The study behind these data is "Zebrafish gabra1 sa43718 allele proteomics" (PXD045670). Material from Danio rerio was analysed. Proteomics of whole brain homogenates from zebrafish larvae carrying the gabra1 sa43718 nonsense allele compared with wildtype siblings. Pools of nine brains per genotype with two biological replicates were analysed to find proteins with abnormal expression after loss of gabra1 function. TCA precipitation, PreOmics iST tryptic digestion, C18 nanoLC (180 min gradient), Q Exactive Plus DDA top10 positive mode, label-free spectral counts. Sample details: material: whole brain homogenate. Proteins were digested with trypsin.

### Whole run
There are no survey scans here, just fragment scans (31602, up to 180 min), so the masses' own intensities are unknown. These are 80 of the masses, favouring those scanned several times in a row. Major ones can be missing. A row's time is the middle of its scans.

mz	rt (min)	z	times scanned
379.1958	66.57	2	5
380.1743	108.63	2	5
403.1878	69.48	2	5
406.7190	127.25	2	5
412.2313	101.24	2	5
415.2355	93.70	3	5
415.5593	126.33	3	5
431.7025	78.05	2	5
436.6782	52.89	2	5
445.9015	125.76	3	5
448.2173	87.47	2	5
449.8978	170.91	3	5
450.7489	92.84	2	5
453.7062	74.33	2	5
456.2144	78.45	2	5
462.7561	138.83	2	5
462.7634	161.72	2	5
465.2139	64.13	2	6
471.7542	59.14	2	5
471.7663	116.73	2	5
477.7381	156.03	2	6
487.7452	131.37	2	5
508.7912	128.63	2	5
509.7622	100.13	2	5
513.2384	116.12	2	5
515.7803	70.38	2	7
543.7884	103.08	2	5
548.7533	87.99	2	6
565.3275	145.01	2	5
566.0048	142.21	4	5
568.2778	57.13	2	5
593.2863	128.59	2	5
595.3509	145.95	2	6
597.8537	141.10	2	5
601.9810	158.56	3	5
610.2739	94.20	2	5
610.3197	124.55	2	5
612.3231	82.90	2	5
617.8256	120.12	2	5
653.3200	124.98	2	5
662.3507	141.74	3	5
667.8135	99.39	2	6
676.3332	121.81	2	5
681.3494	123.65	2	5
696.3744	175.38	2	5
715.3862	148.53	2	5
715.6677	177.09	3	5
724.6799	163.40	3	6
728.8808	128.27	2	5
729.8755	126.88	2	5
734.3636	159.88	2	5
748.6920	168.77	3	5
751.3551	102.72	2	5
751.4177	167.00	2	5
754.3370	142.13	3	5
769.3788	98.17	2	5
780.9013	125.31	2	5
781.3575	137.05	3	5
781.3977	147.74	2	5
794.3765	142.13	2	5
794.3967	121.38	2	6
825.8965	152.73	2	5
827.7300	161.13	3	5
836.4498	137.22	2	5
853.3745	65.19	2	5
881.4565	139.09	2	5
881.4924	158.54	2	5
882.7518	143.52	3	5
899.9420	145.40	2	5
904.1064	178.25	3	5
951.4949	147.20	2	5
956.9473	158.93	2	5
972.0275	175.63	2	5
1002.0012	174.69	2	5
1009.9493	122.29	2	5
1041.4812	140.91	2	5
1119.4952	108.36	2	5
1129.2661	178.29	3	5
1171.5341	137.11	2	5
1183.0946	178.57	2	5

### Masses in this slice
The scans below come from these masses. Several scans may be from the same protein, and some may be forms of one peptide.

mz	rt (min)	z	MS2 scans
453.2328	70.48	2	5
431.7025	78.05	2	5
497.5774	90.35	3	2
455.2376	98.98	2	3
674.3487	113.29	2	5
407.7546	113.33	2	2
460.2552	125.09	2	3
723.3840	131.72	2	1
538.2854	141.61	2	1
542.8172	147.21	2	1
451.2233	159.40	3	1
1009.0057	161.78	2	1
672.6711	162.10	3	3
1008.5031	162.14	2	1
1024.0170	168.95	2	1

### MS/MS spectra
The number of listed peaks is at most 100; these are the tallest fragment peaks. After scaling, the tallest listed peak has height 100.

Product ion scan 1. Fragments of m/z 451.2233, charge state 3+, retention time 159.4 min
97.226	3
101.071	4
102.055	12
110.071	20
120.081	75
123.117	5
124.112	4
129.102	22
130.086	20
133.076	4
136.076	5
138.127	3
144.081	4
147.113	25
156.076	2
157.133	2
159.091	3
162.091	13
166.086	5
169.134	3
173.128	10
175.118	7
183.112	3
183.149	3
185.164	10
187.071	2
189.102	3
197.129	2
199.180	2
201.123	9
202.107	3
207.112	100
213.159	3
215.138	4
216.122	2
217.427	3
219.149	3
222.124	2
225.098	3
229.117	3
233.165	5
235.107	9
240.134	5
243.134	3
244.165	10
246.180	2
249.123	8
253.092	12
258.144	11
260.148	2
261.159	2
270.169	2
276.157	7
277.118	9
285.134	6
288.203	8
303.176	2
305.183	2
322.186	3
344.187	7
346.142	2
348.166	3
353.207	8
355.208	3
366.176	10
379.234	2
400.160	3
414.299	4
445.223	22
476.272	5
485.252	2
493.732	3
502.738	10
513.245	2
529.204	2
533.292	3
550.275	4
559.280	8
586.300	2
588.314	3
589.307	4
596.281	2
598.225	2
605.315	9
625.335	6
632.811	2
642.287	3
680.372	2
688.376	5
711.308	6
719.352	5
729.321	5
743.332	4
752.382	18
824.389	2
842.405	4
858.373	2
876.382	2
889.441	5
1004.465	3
Fragment matches: y(1) (147.11) | y(2) (276.16) | y(4) (476.27) | y(5) (605.32) | y(6) (752.38) | y(7) (889.44) | y(7)^2 (445.22) | y(8) (1004.47) | y(8)^2 (502.74) | y(9)^2 (559.28) | y(10)^2 (632.81) | b(2) (235.11) | b(7) (876.38) | y(1)-H2O (129.10) | y(1)-NH3 (130.09) | y(2)-H2O (258.14) | y(8)-H2O^2 (493.73) | y(9)-H2O^2 (550.28) | b(7)-H2O (858.37) | a(2) (207.11) | internal SL-CO (173.13) | internal SL-H2O (183.11) | internal SL (201.12) | internal LE-CO (215.14) | internal DH-CO (225.10) | internal LD (229.12) | internal FL-CO (233.17) | internal LE (243.13) | internal FE-CO (249.12) | internal DH (253.09) | internal FL (261.16) | internal FE (277.12) | internal HF (285.13) | internal LDH (366.18) | internal DHF (400.16) | internal FLDH (513.25) | internal DHFE (529.20) | imm(E) (102.06) | imm(H) (110.07) | imm(F) (120.08)
Hits:
* SFLDHFESLEK (99%)
Protein: glutathione transferase (gstm.3, B8JIS5)

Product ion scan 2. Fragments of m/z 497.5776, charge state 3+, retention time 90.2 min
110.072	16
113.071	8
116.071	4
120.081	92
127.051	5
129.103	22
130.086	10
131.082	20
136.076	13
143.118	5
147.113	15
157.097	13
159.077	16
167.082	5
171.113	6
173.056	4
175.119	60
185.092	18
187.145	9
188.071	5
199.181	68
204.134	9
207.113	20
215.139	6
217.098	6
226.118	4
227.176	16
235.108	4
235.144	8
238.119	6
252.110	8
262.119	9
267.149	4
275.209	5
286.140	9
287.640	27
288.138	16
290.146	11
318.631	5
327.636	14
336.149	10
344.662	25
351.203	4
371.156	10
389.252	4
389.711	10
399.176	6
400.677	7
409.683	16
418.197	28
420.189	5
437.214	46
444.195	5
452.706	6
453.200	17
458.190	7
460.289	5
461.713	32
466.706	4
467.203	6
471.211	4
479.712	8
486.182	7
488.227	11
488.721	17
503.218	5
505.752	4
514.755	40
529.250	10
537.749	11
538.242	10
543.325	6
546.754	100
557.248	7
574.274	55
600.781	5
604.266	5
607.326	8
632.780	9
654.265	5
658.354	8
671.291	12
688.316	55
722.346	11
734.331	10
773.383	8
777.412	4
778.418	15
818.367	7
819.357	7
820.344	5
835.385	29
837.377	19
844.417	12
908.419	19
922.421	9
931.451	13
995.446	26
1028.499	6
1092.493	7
Fragment matches: -
Hits: not identified

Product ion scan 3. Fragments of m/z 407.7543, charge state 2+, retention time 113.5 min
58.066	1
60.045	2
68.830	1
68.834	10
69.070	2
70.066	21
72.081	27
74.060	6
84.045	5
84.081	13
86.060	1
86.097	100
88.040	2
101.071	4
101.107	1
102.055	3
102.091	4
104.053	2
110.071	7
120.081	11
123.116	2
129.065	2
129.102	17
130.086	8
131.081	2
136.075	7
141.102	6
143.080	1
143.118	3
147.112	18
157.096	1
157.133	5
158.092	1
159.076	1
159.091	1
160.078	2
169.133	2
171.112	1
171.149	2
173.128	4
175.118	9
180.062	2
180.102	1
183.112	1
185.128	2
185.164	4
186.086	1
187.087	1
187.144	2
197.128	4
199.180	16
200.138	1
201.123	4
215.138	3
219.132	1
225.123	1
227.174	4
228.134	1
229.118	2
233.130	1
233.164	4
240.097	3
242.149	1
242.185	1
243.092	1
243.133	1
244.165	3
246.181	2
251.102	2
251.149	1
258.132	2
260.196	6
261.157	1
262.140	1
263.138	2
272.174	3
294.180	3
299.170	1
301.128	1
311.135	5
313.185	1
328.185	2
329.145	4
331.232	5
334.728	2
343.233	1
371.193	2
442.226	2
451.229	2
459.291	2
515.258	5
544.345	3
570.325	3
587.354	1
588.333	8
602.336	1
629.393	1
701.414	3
Fragment matches: y(1) (147.11) | y(2) (260.20) | y(3) (331.23) | y(4) (459.29) | y(5) (588.33) | y(6) (701.41) | b(2) (227.17) | y(1)-H2O (129.10) | y(1)-NH3 (130.09) | y(2)-H2O (242.19) | y(5)-H2O (570.33) | a(2) (199.18) | internal EQA-H2O (311.14) | internal QAL (313.19) | internal EQA (329.15) | internal LEQ (371.19) | internal LEQA (442.23) | imm(E-H2O) (84.05) | imm(K-NH3) (84.08) | imm(L/I) (86.10) | imm(Q) (101.07) | imm(K) (101.11) | imm(E) (102.06)
Hits:
* LLEQALK (95%)
Protein: DnaJ homolog subfamily C member 2 (dnajc2, Q6NWJ4)

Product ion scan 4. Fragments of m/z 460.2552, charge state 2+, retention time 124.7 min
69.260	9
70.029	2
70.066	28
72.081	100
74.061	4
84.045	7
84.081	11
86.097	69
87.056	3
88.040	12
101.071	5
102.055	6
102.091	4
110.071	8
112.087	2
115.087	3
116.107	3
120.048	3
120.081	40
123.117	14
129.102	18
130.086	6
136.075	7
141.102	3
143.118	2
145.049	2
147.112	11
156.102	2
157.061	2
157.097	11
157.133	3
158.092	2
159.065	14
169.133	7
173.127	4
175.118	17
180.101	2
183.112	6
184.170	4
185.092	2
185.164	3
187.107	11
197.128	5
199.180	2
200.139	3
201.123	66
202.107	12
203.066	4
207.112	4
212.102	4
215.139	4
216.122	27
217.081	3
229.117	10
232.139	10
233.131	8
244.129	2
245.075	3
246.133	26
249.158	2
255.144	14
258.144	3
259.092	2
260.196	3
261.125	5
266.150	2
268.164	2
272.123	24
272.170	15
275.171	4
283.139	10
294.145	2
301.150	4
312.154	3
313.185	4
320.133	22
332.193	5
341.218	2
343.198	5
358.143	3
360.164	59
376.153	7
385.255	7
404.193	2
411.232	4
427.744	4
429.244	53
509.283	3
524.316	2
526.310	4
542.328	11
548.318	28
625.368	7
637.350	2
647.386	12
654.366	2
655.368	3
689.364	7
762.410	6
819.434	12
Fragment matches: y(1) (175.12) | y(2) (272.17) | y(3) (385.26) | y(4) (548.32) | y(5) (647.39) | y(6) (762.41) | y(7) (819.43) | b(2) (157.10) | b(3) (272.12) | y(1)-NH3 (158.09) | y(2)-NH3 (255.14) | y(4)-NH3^2 (266.15) | a(2) (129.10) | a(3) (244.13) | imm(P) (70.07) | imm(V) (72.08) | imm(L/I) (86.10) | imm(D) (88.04) | imm(R-NH3) (112.09) | imm(Y) (136.08)
Hits:
* VGDVYIPR at M+1 (90%)
Protein: Serine and arginine rich splicing factor 2a isoform X1 (srsf2a, A0AC58GV90)

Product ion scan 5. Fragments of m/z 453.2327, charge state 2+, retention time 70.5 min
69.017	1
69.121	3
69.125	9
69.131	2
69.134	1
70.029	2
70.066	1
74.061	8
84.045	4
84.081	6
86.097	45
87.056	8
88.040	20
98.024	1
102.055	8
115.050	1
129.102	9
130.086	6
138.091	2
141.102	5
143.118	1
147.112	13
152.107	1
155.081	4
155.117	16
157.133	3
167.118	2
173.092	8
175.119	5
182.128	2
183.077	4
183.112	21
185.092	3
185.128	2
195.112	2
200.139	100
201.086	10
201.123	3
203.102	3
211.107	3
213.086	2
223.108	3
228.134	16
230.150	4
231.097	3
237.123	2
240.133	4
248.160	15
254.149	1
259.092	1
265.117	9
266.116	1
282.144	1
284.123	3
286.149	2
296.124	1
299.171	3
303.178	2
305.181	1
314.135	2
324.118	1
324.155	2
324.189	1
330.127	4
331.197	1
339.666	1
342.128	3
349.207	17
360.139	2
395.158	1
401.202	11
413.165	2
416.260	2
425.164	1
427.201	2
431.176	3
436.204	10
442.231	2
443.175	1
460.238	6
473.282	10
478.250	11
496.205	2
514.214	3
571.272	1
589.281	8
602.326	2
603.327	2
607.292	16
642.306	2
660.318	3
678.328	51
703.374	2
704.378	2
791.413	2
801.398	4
Fragment matches: y(1) (147.11) | y(2) (248.16) | y(3) (349.21) | y(4) (478.25) | y(5) (607.29) | y(6) (678.33) | y(6)^2 (339.67) | y(7) (791.41) | b(2) (228.13) | b(3) (299.17) | y(1)-H2O (129.10) | y(1)-NH3 (130.09) | y(2)-H2O (230.15) | y(3)-H2O (331.20) | y(4)-H2O (460.24) | y(5)-H2O (589.28) | y(6)-H2O (660.32) | b(2)-NH3 (211.11) | b(3)-NH3 (282.14) | a(1) (87.06) | a(2) (200.14) | internal LA-CO (157.13) | internal AE-CO (173.09) | internal AE-H2O (183.08) | internal TT-H2O (185.09) | internal LA (185.13) | internal AE (201.09) | internal TT (203.10) | internal ET-H2O (213.09) | internal ET (231.10) | internal EE (259.09) | internal AEE (330.13) | internal EET-H2O (342.13) | internal EET (360.14) | internal AEET (431.18) | imm(T) (74.06) | imm(E-H2O) (84.05) | imm(K-NH3) (84.08) | imm(L/I) (86.10) | imm(E) (102.06)
Hits:
* NLAEETTK (99%)
Protein: ATP synthase-coupling factor 6, mitochondrial (atp5pf, B8JM34)

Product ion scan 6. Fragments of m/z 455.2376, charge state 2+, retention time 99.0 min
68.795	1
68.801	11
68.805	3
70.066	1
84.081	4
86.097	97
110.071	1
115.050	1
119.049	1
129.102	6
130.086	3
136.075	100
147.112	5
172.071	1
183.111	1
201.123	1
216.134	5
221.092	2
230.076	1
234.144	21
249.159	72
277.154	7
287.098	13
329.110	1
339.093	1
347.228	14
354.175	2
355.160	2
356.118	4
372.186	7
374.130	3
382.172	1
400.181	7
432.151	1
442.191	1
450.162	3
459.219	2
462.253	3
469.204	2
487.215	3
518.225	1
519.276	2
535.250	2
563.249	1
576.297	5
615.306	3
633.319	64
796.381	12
Fragment matches: y(1) (147.11) | y(2) (234.14) | y(3) (347.23) | y(4) (462.25) | y(5) (519.28) | y(6) (576.30) | y(7) (633.32) | y(8) (796.38) | b(2) (277.15) | b(6) (563.25) | y(1)-H2O (129.10) | y(1)-NH3 (130.09) | y(2)-H2O (216.13) | y(7)-H2O (615.31) | a(2) (249.16) | a(6) (535.25) | internal GG (115.05) | internal GGG (172.07) | internal LS-H2O (183.11) | internal LS (201.12) | internal YG (221.09) | internal GGD (230.08) | internal GGGD (287.10) | imm(K-NH3) (84.08) | imm(L/I) (86.10) | imm(Y) (136.08)
Hits:
* LYGGGDLSK (99%)
Protein: ATP synthase-coupling factor 6, mitochondrial (atp5pf, B8JM34)

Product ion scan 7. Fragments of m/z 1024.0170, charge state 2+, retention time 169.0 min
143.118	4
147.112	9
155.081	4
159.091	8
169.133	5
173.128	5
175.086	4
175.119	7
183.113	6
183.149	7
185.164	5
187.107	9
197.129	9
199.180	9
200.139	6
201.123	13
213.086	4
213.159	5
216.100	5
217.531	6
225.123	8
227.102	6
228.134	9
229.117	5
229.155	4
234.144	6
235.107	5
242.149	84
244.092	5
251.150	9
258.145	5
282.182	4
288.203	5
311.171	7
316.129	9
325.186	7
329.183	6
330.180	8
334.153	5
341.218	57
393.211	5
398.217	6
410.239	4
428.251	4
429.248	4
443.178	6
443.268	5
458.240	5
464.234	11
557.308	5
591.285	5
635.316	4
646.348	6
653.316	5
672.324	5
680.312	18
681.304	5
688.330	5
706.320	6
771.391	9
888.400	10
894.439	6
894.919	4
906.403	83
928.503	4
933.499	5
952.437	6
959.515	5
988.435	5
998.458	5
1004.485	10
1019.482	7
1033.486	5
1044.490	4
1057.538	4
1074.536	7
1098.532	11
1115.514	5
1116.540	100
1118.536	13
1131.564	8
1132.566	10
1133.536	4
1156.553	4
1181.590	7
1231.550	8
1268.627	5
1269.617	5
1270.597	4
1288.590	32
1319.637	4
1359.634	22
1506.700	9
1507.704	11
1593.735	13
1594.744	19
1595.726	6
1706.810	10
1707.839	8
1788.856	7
Fragment matches: y(1) (147.11) | y(4) (464.23) | y(6) (680.31) | y(8) (906.40) | y(9) (1019.48) | y(10) (1116.54) | y(12) (1288.59) | y(13) (1359.63) | y(14) (1506.70) | y(15) (1593.74) | y(16) (1706.81) | b(2) (242.15) | b(3) (341.22) | y(2)-H2O (258.15) | y(8)-H2O (888.40) | y(10)-H2O (1098.53) | y(17)-NH3 (1788.86) | y(17)-H2O^2 (894.44) | y(17)-NH3^2 (894.92) | b(2)-NH3 (225.12) | internal LS-CO (173.13) | internal LS-H2O (183.11) | internal VL-CO (185.16) | internal QV-CO (200.14) | internal LS (201.12) | internal DP (213.09) | internal VL (213.16) | internal PE (227.10) | internal QV (228.13) | internal SF (235.11) | internal AGD (244.09) | internal QVLS (428.25) | internal PESE (443.18) | internal PLPESE (653.32) | y(14) isotope (1507.70) | y(15) isotope (1594.74)
Hits:
* LQVLSFAGDPLPESESTEK (99%)
Protein: Amine oxidase (aoc2, A0A8M1N4I9)

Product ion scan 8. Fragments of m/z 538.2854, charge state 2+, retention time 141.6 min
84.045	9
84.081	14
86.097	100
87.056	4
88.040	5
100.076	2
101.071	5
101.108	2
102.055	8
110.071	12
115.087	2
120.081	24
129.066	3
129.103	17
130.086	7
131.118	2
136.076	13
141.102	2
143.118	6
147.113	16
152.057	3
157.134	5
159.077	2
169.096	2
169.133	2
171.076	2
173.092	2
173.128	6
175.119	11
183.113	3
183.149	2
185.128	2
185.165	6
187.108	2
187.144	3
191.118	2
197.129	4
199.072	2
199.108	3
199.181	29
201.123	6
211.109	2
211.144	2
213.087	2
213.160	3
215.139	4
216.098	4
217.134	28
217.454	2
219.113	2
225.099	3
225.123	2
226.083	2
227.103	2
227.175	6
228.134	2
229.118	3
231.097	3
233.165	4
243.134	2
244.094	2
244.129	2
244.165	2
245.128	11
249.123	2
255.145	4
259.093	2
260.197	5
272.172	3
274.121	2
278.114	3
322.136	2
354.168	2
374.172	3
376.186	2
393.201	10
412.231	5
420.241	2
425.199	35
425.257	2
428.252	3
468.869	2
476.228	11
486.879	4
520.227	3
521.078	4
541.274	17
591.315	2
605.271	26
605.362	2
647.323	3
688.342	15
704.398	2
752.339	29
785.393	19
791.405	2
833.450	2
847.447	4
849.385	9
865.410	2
Fragment matches: y(1) (175.12) | y(2) (272.17) | y(4) (476.23) | y(5) (605.27) | y(6) (752.34) | y(7) (849.39) | y(7)^2 (425.20) | b(2) (227.18) | y(2)-NH3 (255.15) | y(4)-CH4SO (412.23) | y(5)-CH4SO (541.27) | y(6)-CH4SO (688.34) | y(7)-CH4SO (785.39) | y(7)-CH4SO^2 (393.20) | a(2) (199.18) | internal LP-CO (183.15) | internal LP (211.14) | internal PF-CO (217.13) | internal PF (245.13) | internal PFE (374.17) | imm(E-H2O) (84.05) | imm(L/I) (86.10) | imm(E) (102.06) | imm(F) (120.08)
Hits:
* LLPFEGM(ox)PR (99%)
Protein: Amine oxidase (aoc2, A0A8M1N4I9)

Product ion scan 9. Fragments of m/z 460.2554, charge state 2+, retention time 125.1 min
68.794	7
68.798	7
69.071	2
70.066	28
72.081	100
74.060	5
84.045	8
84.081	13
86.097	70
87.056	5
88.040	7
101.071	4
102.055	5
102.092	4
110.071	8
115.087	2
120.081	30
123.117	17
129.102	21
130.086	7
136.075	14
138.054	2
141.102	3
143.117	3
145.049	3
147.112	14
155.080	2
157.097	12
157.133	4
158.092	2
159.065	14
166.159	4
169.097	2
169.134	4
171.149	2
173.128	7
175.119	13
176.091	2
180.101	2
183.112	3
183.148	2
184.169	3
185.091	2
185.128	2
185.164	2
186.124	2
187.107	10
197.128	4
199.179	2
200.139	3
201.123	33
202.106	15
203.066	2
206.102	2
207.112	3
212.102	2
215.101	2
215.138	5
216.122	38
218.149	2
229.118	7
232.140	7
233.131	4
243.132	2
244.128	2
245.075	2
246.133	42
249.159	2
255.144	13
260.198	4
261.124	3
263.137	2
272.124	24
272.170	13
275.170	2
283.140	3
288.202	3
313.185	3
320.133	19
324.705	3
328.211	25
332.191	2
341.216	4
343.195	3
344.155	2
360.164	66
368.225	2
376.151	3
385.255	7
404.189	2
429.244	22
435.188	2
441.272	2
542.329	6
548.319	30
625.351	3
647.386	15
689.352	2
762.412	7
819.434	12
Fragment matches: y(1) (175.12) | y(2) (272.17) | y(3) (385.26) | y(4) (548.32) | y(5) (647.39) | y(6) (762.41) | y(7) (819.43) | b(2) (157.10) | b(3) (272.12) | y(1)-NH3 (158.09) | y(2)-NH3 (255.14) | y(3)-NH3 (368.23) | a(2) (129.10) | a(3) (244.13) | internal GDVY (435.19) | imm(P) (70.07) | imm(V) (72.08) | imm(L/I) (86.10) | imm(D) (88.04) | imm(Y) (136.08)
Hits:
* VGDVYIPR at M+1 (90%)
Protein: Serine and arginine rich splicing factor 2a isoform X1 (srsf2a, A0AC58GV90)

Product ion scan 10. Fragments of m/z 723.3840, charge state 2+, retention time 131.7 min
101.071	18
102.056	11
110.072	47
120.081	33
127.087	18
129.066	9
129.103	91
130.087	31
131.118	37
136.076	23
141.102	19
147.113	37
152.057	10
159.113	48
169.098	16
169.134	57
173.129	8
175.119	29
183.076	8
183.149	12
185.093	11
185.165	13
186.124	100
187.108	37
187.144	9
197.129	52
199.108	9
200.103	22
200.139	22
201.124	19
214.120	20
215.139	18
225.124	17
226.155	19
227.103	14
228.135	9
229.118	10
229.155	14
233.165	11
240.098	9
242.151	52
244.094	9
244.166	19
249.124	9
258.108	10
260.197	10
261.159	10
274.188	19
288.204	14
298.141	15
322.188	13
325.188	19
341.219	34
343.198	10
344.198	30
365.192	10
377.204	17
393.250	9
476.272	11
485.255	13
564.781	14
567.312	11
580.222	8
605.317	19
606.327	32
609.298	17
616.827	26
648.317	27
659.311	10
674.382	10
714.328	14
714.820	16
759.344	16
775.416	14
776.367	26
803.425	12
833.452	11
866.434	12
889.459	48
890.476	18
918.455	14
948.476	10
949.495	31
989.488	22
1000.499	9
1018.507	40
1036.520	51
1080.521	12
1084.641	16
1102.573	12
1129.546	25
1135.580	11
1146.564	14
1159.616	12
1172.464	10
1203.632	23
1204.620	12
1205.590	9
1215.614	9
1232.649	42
Fragment matches: y(1) (147.11) | y(2) (260.20) | y(6) (674.38) | y(7) (803.43) | y(8) (918.46) | y(9) (989.49) | y(10) (1102.57) | y(11) (1203.63) | b(2) (242.15) | b(3) (343.20) | y(1)-H2O (129.10) | y(1)-NH3 (130.09) | b(2)-NH3 (225.12) | b(3)-H2O (325.19) | imm(Q) (101.07) | imm(E) (102.06)
Hits:
* IQTLADETAQNLK at M+1 (90%)
Protein: Exocyst complex component 8 (exoc8, A4IG64)
Likely interfering peptide: SVLQENGIEVTEK, charge 2, m/z 723.38; its peaks: b(2) (187.11) | y(3) (377.20) | y(4) (476.27) | y(5) (605.32) | y(7) (775.42) | y(8) (889.46) | y(9) (1018.51) | y(10) (1146.56)

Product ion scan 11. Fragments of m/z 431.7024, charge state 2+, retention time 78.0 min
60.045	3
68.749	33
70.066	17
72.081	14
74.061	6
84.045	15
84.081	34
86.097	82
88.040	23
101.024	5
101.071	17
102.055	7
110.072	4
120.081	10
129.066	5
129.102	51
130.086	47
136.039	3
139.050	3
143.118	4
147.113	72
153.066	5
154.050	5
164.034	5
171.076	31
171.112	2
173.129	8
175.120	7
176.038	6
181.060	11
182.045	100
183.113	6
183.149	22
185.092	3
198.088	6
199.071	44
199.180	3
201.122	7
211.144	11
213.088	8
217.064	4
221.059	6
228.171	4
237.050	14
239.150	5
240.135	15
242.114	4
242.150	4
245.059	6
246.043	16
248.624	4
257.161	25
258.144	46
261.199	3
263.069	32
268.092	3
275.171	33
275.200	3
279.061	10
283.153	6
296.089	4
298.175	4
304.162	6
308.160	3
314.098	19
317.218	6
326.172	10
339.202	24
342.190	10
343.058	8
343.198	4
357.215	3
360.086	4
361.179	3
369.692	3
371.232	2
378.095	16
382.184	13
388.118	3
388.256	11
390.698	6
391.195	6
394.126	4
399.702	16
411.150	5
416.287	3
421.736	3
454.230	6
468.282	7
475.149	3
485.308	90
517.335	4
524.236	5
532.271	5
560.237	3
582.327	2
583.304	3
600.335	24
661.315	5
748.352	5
Fragment matches: y(1) (147.11) | y(2) (275.17) | y(3) (388.26) | y(4) (485.31) | y(5) (600.34) | b(2) (263.07) | b(3) (378.10) | b(4) (475.15) | y(1)-H2O (129.10) | y(1)-NH3 (130.09) | y(2)-H2O (257.16) | y(2)-NH3 (258.14) | y(3)-NH3 (371.23) | y(4)-NH3 (468.28) | y(5)-H2O (582.33) | y(5)-NH3 (583.30) | b(2)-CH4SO (199.07) | b(2)-H2O (245.06) | b(3)-CH4SO (314.10) | b(3)-H2O (360.09) | b(4)-CH4SO (411.15) | b(5)-CH4SO (524.24) | a(1) (88.04) | parent-CH4SO^2 (399.70) | internal DPI (326.17) | internal PIQ (339.20) | internal DPIQ (454.23) | imm(P) (70.07) | imm(Q-NH3) (84.05) | imm(K-NH3) (84.08) | imm(L/I) (86.10) | imm(Q) (101.07)
Hits:
* DM(ox)DPIQK (99%)
Protein: ATP synthase-coupling factor 6, mitochondrial (atp5pf, B8JM34)

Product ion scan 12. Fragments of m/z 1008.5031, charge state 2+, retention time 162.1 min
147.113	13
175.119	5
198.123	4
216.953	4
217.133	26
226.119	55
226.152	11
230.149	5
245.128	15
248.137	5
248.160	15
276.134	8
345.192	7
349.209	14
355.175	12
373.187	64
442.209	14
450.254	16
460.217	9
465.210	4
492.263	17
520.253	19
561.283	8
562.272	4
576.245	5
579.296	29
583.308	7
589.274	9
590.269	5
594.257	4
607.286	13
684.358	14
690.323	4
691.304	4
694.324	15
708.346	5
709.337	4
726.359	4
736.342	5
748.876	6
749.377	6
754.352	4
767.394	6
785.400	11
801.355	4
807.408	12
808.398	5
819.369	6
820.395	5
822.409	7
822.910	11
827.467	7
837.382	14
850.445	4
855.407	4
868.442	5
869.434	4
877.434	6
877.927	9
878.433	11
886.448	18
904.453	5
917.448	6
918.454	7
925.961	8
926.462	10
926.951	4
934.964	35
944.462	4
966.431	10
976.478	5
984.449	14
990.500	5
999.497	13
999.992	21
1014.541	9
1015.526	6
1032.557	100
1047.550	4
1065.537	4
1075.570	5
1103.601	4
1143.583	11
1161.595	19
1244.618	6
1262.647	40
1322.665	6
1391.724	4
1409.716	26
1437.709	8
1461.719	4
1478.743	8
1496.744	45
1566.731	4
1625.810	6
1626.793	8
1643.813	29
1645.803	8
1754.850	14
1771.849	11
Fragment matches: y(1) (147.11) | y(2) (248.16) | y(3) (349.21) | y(4) (450.25) | y(5) (579.30) | y(6) (694.32) | y(7) (807.41) | y(9) (1032.56) | y(10) (1161.60) | y(11) (1262.65) | y(12) (1409.72) | y(13) (1496.74) | y(13)^2 (748.88) | y(14) (1643.81) | y(14)^2 (822.41) | y(15)^2 (886.45) | y(16)^2 (934.96) | b(2) (245.13) | b(3) (373.19) | b(4) (520.25) | b(5) (607.29) | b(6) (754.35) | b(7) (855.41) | b(8) (984.45) | b(11) (1322.67) | b(12) (1437.71) | b(13) (1566.73) | y(2)-H2O (230.15) | y(5)-H2O (561.28) | y(5)-NH3 (562.27) | y(9)-H2O (1014.54) | y(9)-NH3 (1015.53) | y(10)-H2O (1143.58) | y(13)-H2O (1478.74) | y(14)-H2O (1625.81) | y(14)-NH3 (1626.79) | y(15)-NH3 (1754.85) | y(15)-H2O^2 (877.43) | y(15)-NH3^2 (877.93) | y(16)-H2O^2 (925.96) | y(16)-NH3^2 (926.46) | b(3)-H2O (355.18) | b(5)-H2O (589.27) | b(6)-H2O (736.34) | b(7)-H2O (837.38) | b(8)-H2O (966.43) | a(2) (217.13) | a(3) (345.19) | a(4) (492.26) | a(6) (726.36) | parent-H2O^2 (999.50) | parent-NH3^2 (999.99) | internal PQ-CO (198.12) | internal PQ (226.12) | internal PK (226.15) | internal QF-CO (248.14) | internal QF (276.13) | internal PQFS (460.22) | internal PKLDE (583.31) | internal PKLDET (684.36) | y(13)^2 isotope (749.38) | y(14)^2 isotope (822.91) | y(15)-NH3^2 isotope (878.43)
Hits:
* FPQFSFTEPKLDETTTK (99%)
Protein: ATP synthase-coupling factor 6, mitochondrial (atp5pf, B8JM34)

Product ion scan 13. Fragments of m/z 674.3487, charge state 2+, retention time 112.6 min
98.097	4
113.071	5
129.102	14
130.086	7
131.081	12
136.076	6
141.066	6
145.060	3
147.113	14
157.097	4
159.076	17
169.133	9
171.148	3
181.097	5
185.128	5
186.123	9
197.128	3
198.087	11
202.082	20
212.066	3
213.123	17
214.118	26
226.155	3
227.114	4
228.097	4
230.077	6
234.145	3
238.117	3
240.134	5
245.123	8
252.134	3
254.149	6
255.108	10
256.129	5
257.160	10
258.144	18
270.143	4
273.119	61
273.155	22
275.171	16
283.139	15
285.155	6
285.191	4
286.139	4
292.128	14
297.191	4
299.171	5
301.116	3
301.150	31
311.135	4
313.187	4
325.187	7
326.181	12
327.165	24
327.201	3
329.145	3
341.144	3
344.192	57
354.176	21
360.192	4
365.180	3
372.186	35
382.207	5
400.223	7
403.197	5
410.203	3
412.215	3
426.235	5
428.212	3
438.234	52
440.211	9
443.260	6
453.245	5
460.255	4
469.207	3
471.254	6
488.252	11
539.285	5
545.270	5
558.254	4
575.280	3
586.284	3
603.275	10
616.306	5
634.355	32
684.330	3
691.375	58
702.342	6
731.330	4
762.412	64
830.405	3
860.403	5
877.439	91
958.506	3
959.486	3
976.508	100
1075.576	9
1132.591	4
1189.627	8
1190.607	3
Fragment matches: y(1) (147.11) | y(2) (275.17) | y(3) (438.23) | y(5) (634.36) | y(6) (691.38) | y(7) (762.41) | y(8) (877.44) | y(9) (976.51) | y(10) (1075.58) | y(11) (1132.59) | y(12) (1189.63) | b(2) (159.08) | b(4) (273.12) | b(5) (372.19) | b(6) (471.25) | b(7) (586.28) | y(1)-H2O (129.10) | y(1)-NH3 (130.09) | y(2)-H2O (257.16) | y(2)-NH3 (258.14) | y(9)-NH3 (959.49) | b(2)-H2O (141.07) | b(3)-H2O (198.09) | b(4)-H2O (255.11) | b(5)-H2O (354.18) | b(6)-H2O (453.25) | a(2) (131.08) | a(4) (245.12) | a(5) (344.19) | a(6) (443.26) | internal SG (145.06) | internal GV (157.10) | internal PV-CO (169.13) | internal PV (197.13) | internal SGG (202.08) | internal GGV (214.12) | internal GPV (254.15) | internal VDA (286.14) | internal YQ (292.13) | internal SGGV (301.15) | internal GGVV (313.19) | internal AGPV (325.19) | internal DAGP (341.14) | internal PVY (360.19) | internal PVYQ (488.25) | imm(Y) (136.08)
Hits:
* ASGGVVDAGPVYQK (99%)
Protein: ATP synthase-coupling factor 6, mitochondrial (atp5pf, B8JM34)

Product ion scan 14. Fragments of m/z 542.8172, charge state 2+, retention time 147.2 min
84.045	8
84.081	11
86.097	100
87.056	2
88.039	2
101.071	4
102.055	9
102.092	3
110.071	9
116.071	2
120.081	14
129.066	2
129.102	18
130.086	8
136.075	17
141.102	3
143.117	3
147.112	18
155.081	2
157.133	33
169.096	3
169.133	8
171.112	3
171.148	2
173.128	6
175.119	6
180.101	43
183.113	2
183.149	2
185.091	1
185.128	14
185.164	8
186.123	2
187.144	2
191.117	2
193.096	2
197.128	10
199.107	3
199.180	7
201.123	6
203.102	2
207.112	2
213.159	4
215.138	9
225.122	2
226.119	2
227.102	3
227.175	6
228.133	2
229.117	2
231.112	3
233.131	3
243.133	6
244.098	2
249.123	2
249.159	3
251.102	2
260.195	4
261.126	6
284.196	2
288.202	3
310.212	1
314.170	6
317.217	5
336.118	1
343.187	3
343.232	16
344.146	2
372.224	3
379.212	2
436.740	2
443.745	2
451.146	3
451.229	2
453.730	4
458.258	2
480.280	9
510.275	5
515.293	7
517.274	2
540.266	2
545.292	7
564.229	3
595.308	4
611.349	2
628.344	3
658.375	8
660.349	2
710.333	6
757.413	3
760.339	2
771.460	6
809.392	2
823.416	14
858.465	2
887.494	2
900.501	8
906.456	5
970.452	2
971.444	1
Fragment matches: y(1) (147.11) | y(3) (343.23) | y(4) (458.26) | y(5) (545.29) | y(6) (658.38) | y(7) (771.46) | y(8) (900.50) | b(2) (185.13) | b(3) (314.17) | y(1)-H2O (129.10) | y(1)-NH3 (130.09) | a(2) (157.13) | imm(E-H2O) (84.05) | imm(K-NH3) (84.08) | imm(L/I) (86.10) | imm(D) (88.04) | imm(E) (102.06)
Hits:
* AIEILSDPVK (99%)
Protein: DnaJ homolog subfamily C member 2 (dnajc2, Q6NWJ4)
Likely interfering peptide: LM(ox)LDDYGIK, charge 2, m/z 542.27; its peaks: y(2) (260.20) | b(2) (261.13) | y(3) (317.22) | y(4) (480.28) | y(5) (595.31) | y(6) (710.33) | y(7) (823.42) | y(8) (970.45)

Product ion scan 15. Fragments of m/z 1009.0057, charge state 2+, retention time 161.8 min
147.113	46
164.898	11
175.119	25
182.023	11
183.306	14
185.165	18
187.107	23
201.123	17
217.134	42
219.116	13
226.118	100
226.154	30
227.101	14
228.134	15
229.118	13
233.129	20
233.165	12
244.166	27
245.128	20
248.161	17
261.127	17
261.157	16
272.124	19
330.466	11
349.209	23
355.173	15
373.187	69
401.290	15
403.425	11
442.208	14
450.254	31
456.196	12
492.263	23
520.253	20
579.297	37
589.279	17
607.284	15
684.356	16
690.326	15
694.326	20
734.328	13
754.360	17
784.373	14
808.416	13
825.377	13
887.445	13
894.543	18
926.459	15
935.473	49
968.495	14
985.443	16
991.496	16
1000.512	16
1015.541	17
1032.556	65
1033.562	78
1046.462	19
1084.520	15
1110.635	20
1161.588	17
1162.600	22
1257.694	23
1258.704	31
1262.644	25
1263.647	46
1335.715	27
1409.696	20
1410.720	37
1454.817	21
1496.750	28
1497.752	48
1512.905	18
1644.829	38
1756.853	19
Fragment matches: y(1) (147.11) | y(2) (248.16) | y(3) (349.21) | y(4) (450.25) | y(5) (579.30) | y(6) (694.33) | y(9) (1032.56) | y(10) (1161.59) | y(11) (1262.64) | y(12) (1409.70) | y(13) (1496.75) | b(2) (245.13) | b(3) (373.19) | b(4) (520.25) | b(5) (607.28) | b(6) (754.36) | y(9)-NH3 (1015.54) | b(3)-H2O (355.17) | b(5)-H2O (589.28) | b(16)-H2O^2 (926.46) | a(2) (217.13) | a(4) (492.26) | internal PKLDET (684.36) | y(9) isotope (1033.56) | y(10) isotope (1162.60) | y(11) isotope (1263.65) | y(13) isotope (1497.75)
Hits:
* FPQFSFTEPKLDETTTK at M+1 (99%)
Protein: ATP synthase-coupling factor 6, mitochondrial (atp5pf, B8JM34)

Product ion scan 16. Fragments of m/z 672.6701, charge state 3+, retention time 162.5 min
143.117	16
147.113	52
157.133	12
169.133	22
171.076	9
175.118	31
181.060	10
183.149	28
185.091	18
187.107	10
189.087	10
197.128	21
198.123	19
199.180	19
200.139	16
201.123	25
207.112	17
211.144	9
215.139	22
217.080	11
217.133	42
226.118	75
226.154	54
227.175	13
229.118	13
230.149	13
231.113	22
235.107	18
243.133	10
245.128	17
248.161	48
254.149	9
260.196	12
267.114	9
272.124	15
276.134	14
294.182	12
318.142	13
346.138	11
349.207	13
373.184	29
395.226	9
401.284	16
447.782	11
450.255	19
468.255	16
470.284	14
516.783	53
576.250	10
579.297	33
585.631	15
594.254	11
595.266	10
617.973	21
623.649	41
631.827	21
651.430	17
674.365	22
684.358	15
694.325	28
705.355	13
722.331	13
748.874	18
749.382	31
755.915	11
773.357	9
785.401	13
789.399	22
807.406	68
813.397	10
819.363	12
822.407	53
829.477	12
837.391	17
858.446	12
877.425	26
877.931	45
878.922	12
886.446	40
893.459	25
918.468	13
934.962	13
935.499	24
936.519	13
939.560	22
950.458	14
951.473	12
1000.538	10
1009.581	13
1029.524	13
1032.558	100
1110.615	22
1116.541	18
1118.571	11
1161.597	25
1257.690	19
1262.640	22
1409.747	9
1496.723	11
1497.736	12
Same neutral mass as scan 12, at another charge and at about the same time. Shared peaks include that scan's y(9), y(10), y(11), y(13), y(13)^2, y(14)^2, y(15)^2 and y(16)^2.
Fragment matches: y(1) (147.11) | y(2) (248.16) | y(3) (349.21) | y(4) (450.26) | y(5) (579.30) | y(6) (694.33) | y(7) (807.41) | y(8) (935.50) | y(8)^2 (468.26) | y(9) (1032.56) | y(9)^2 (516.78) | y(10) (1161.60) | y(11) (1262.64) | y(11)^2 (631.83) | y(12)^2 (705.36) | y(13) (1496.72) | y(13)^2 (748.87) | y(14)^2 (822.41) | y(15)^2 (886.45) | y(16)^2 (934.96) | y(16)^3 (623.65) | b(2) (245.13) | b(3) (373.18) | y(2)-H2O (230.15) | y(7)-H2O (789.40) | y(8)-NH3 (918.47) | y(14)-H2O^2 (813.40) | y(15)-H2O^2 (877.43) | y(15)-NH3^2 (877.93) | b(7)-H2O (837.39) | a(2) (217.13) | internal PQ-CO (198.12) | internal LD-CO (201.12) | internal FS-CO (207.11) | internal PQ (226.12) | internal PK (226.15) | internal LD (229.12) | internal FS (235.11) | internal QF (276.13) | internal PKLDET (684.36) | y(13)^2 isotope (749.38) | y(13) isotope (1497.74)
Hits:
* FPQFSFTEPKLDETTTK (99%)
Protein: ATP synthase-coupling factor 6, mitochondrial (atp5pf, B8JM34)

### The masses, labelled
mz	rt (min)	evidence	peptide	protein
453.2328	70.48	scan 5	NLAEETTK	atp5pf
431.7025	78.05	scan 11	DM(ox)DPIQK	atp5pf
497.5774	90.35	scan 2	unknown	-
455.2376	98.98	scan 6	LYGGGDLSK	atp5pf
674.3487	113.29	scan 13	ASGGVVDAGPVYQK	atp5pf
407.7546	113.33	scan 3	LLEQALK	dnajc2
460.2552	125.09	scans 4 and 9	VGDVYIPR at M+1	srsf2a
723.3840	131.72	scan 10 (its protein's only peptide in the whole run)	IQTLADETAQNLK at M+1	exoc8 (rests on one peptide)
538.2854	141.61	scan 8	LLPFEGM(ox)PR	aoc2
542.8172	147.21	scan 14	AIEILSDPVK	dnajc2
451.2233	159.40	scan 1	SFLDHFESLEK	gstm.3
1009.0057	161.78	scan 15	FPQFSFTEPKLDETTTK at M+1	atp5pf
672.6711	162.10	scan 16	FPQFSFTEPKLDETTTK	atp5pf
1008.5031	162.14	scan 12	FPQFSFTEPKLDETTTK	atp5pf
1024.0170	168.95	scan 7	LQVLSFAGDPLPESESTEK	aoc2

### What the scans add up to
- Scans 3 and 14: 2 peptides of DnaJ homolog subfamily C member 2 (dnajc2, Q6NWJ4). These scans cover residues 141-150 and 560-566 of its 618 residues.
- Scans 5, 6, 11, 12, 13, 15 and 16: 5 peptides of ATP synthase-coupling factor 6, mitochondrial (atp5pf, B8JM34). These scans cover residues 38-44, 59-80 and 84-109 of its 109 residues.
- Scans 7 and 8: 2 peptides of Amine oxidase (aoc2, A0A8M1N4I9). These scans cover residues 200-208 and 593-611 of its 754 residues.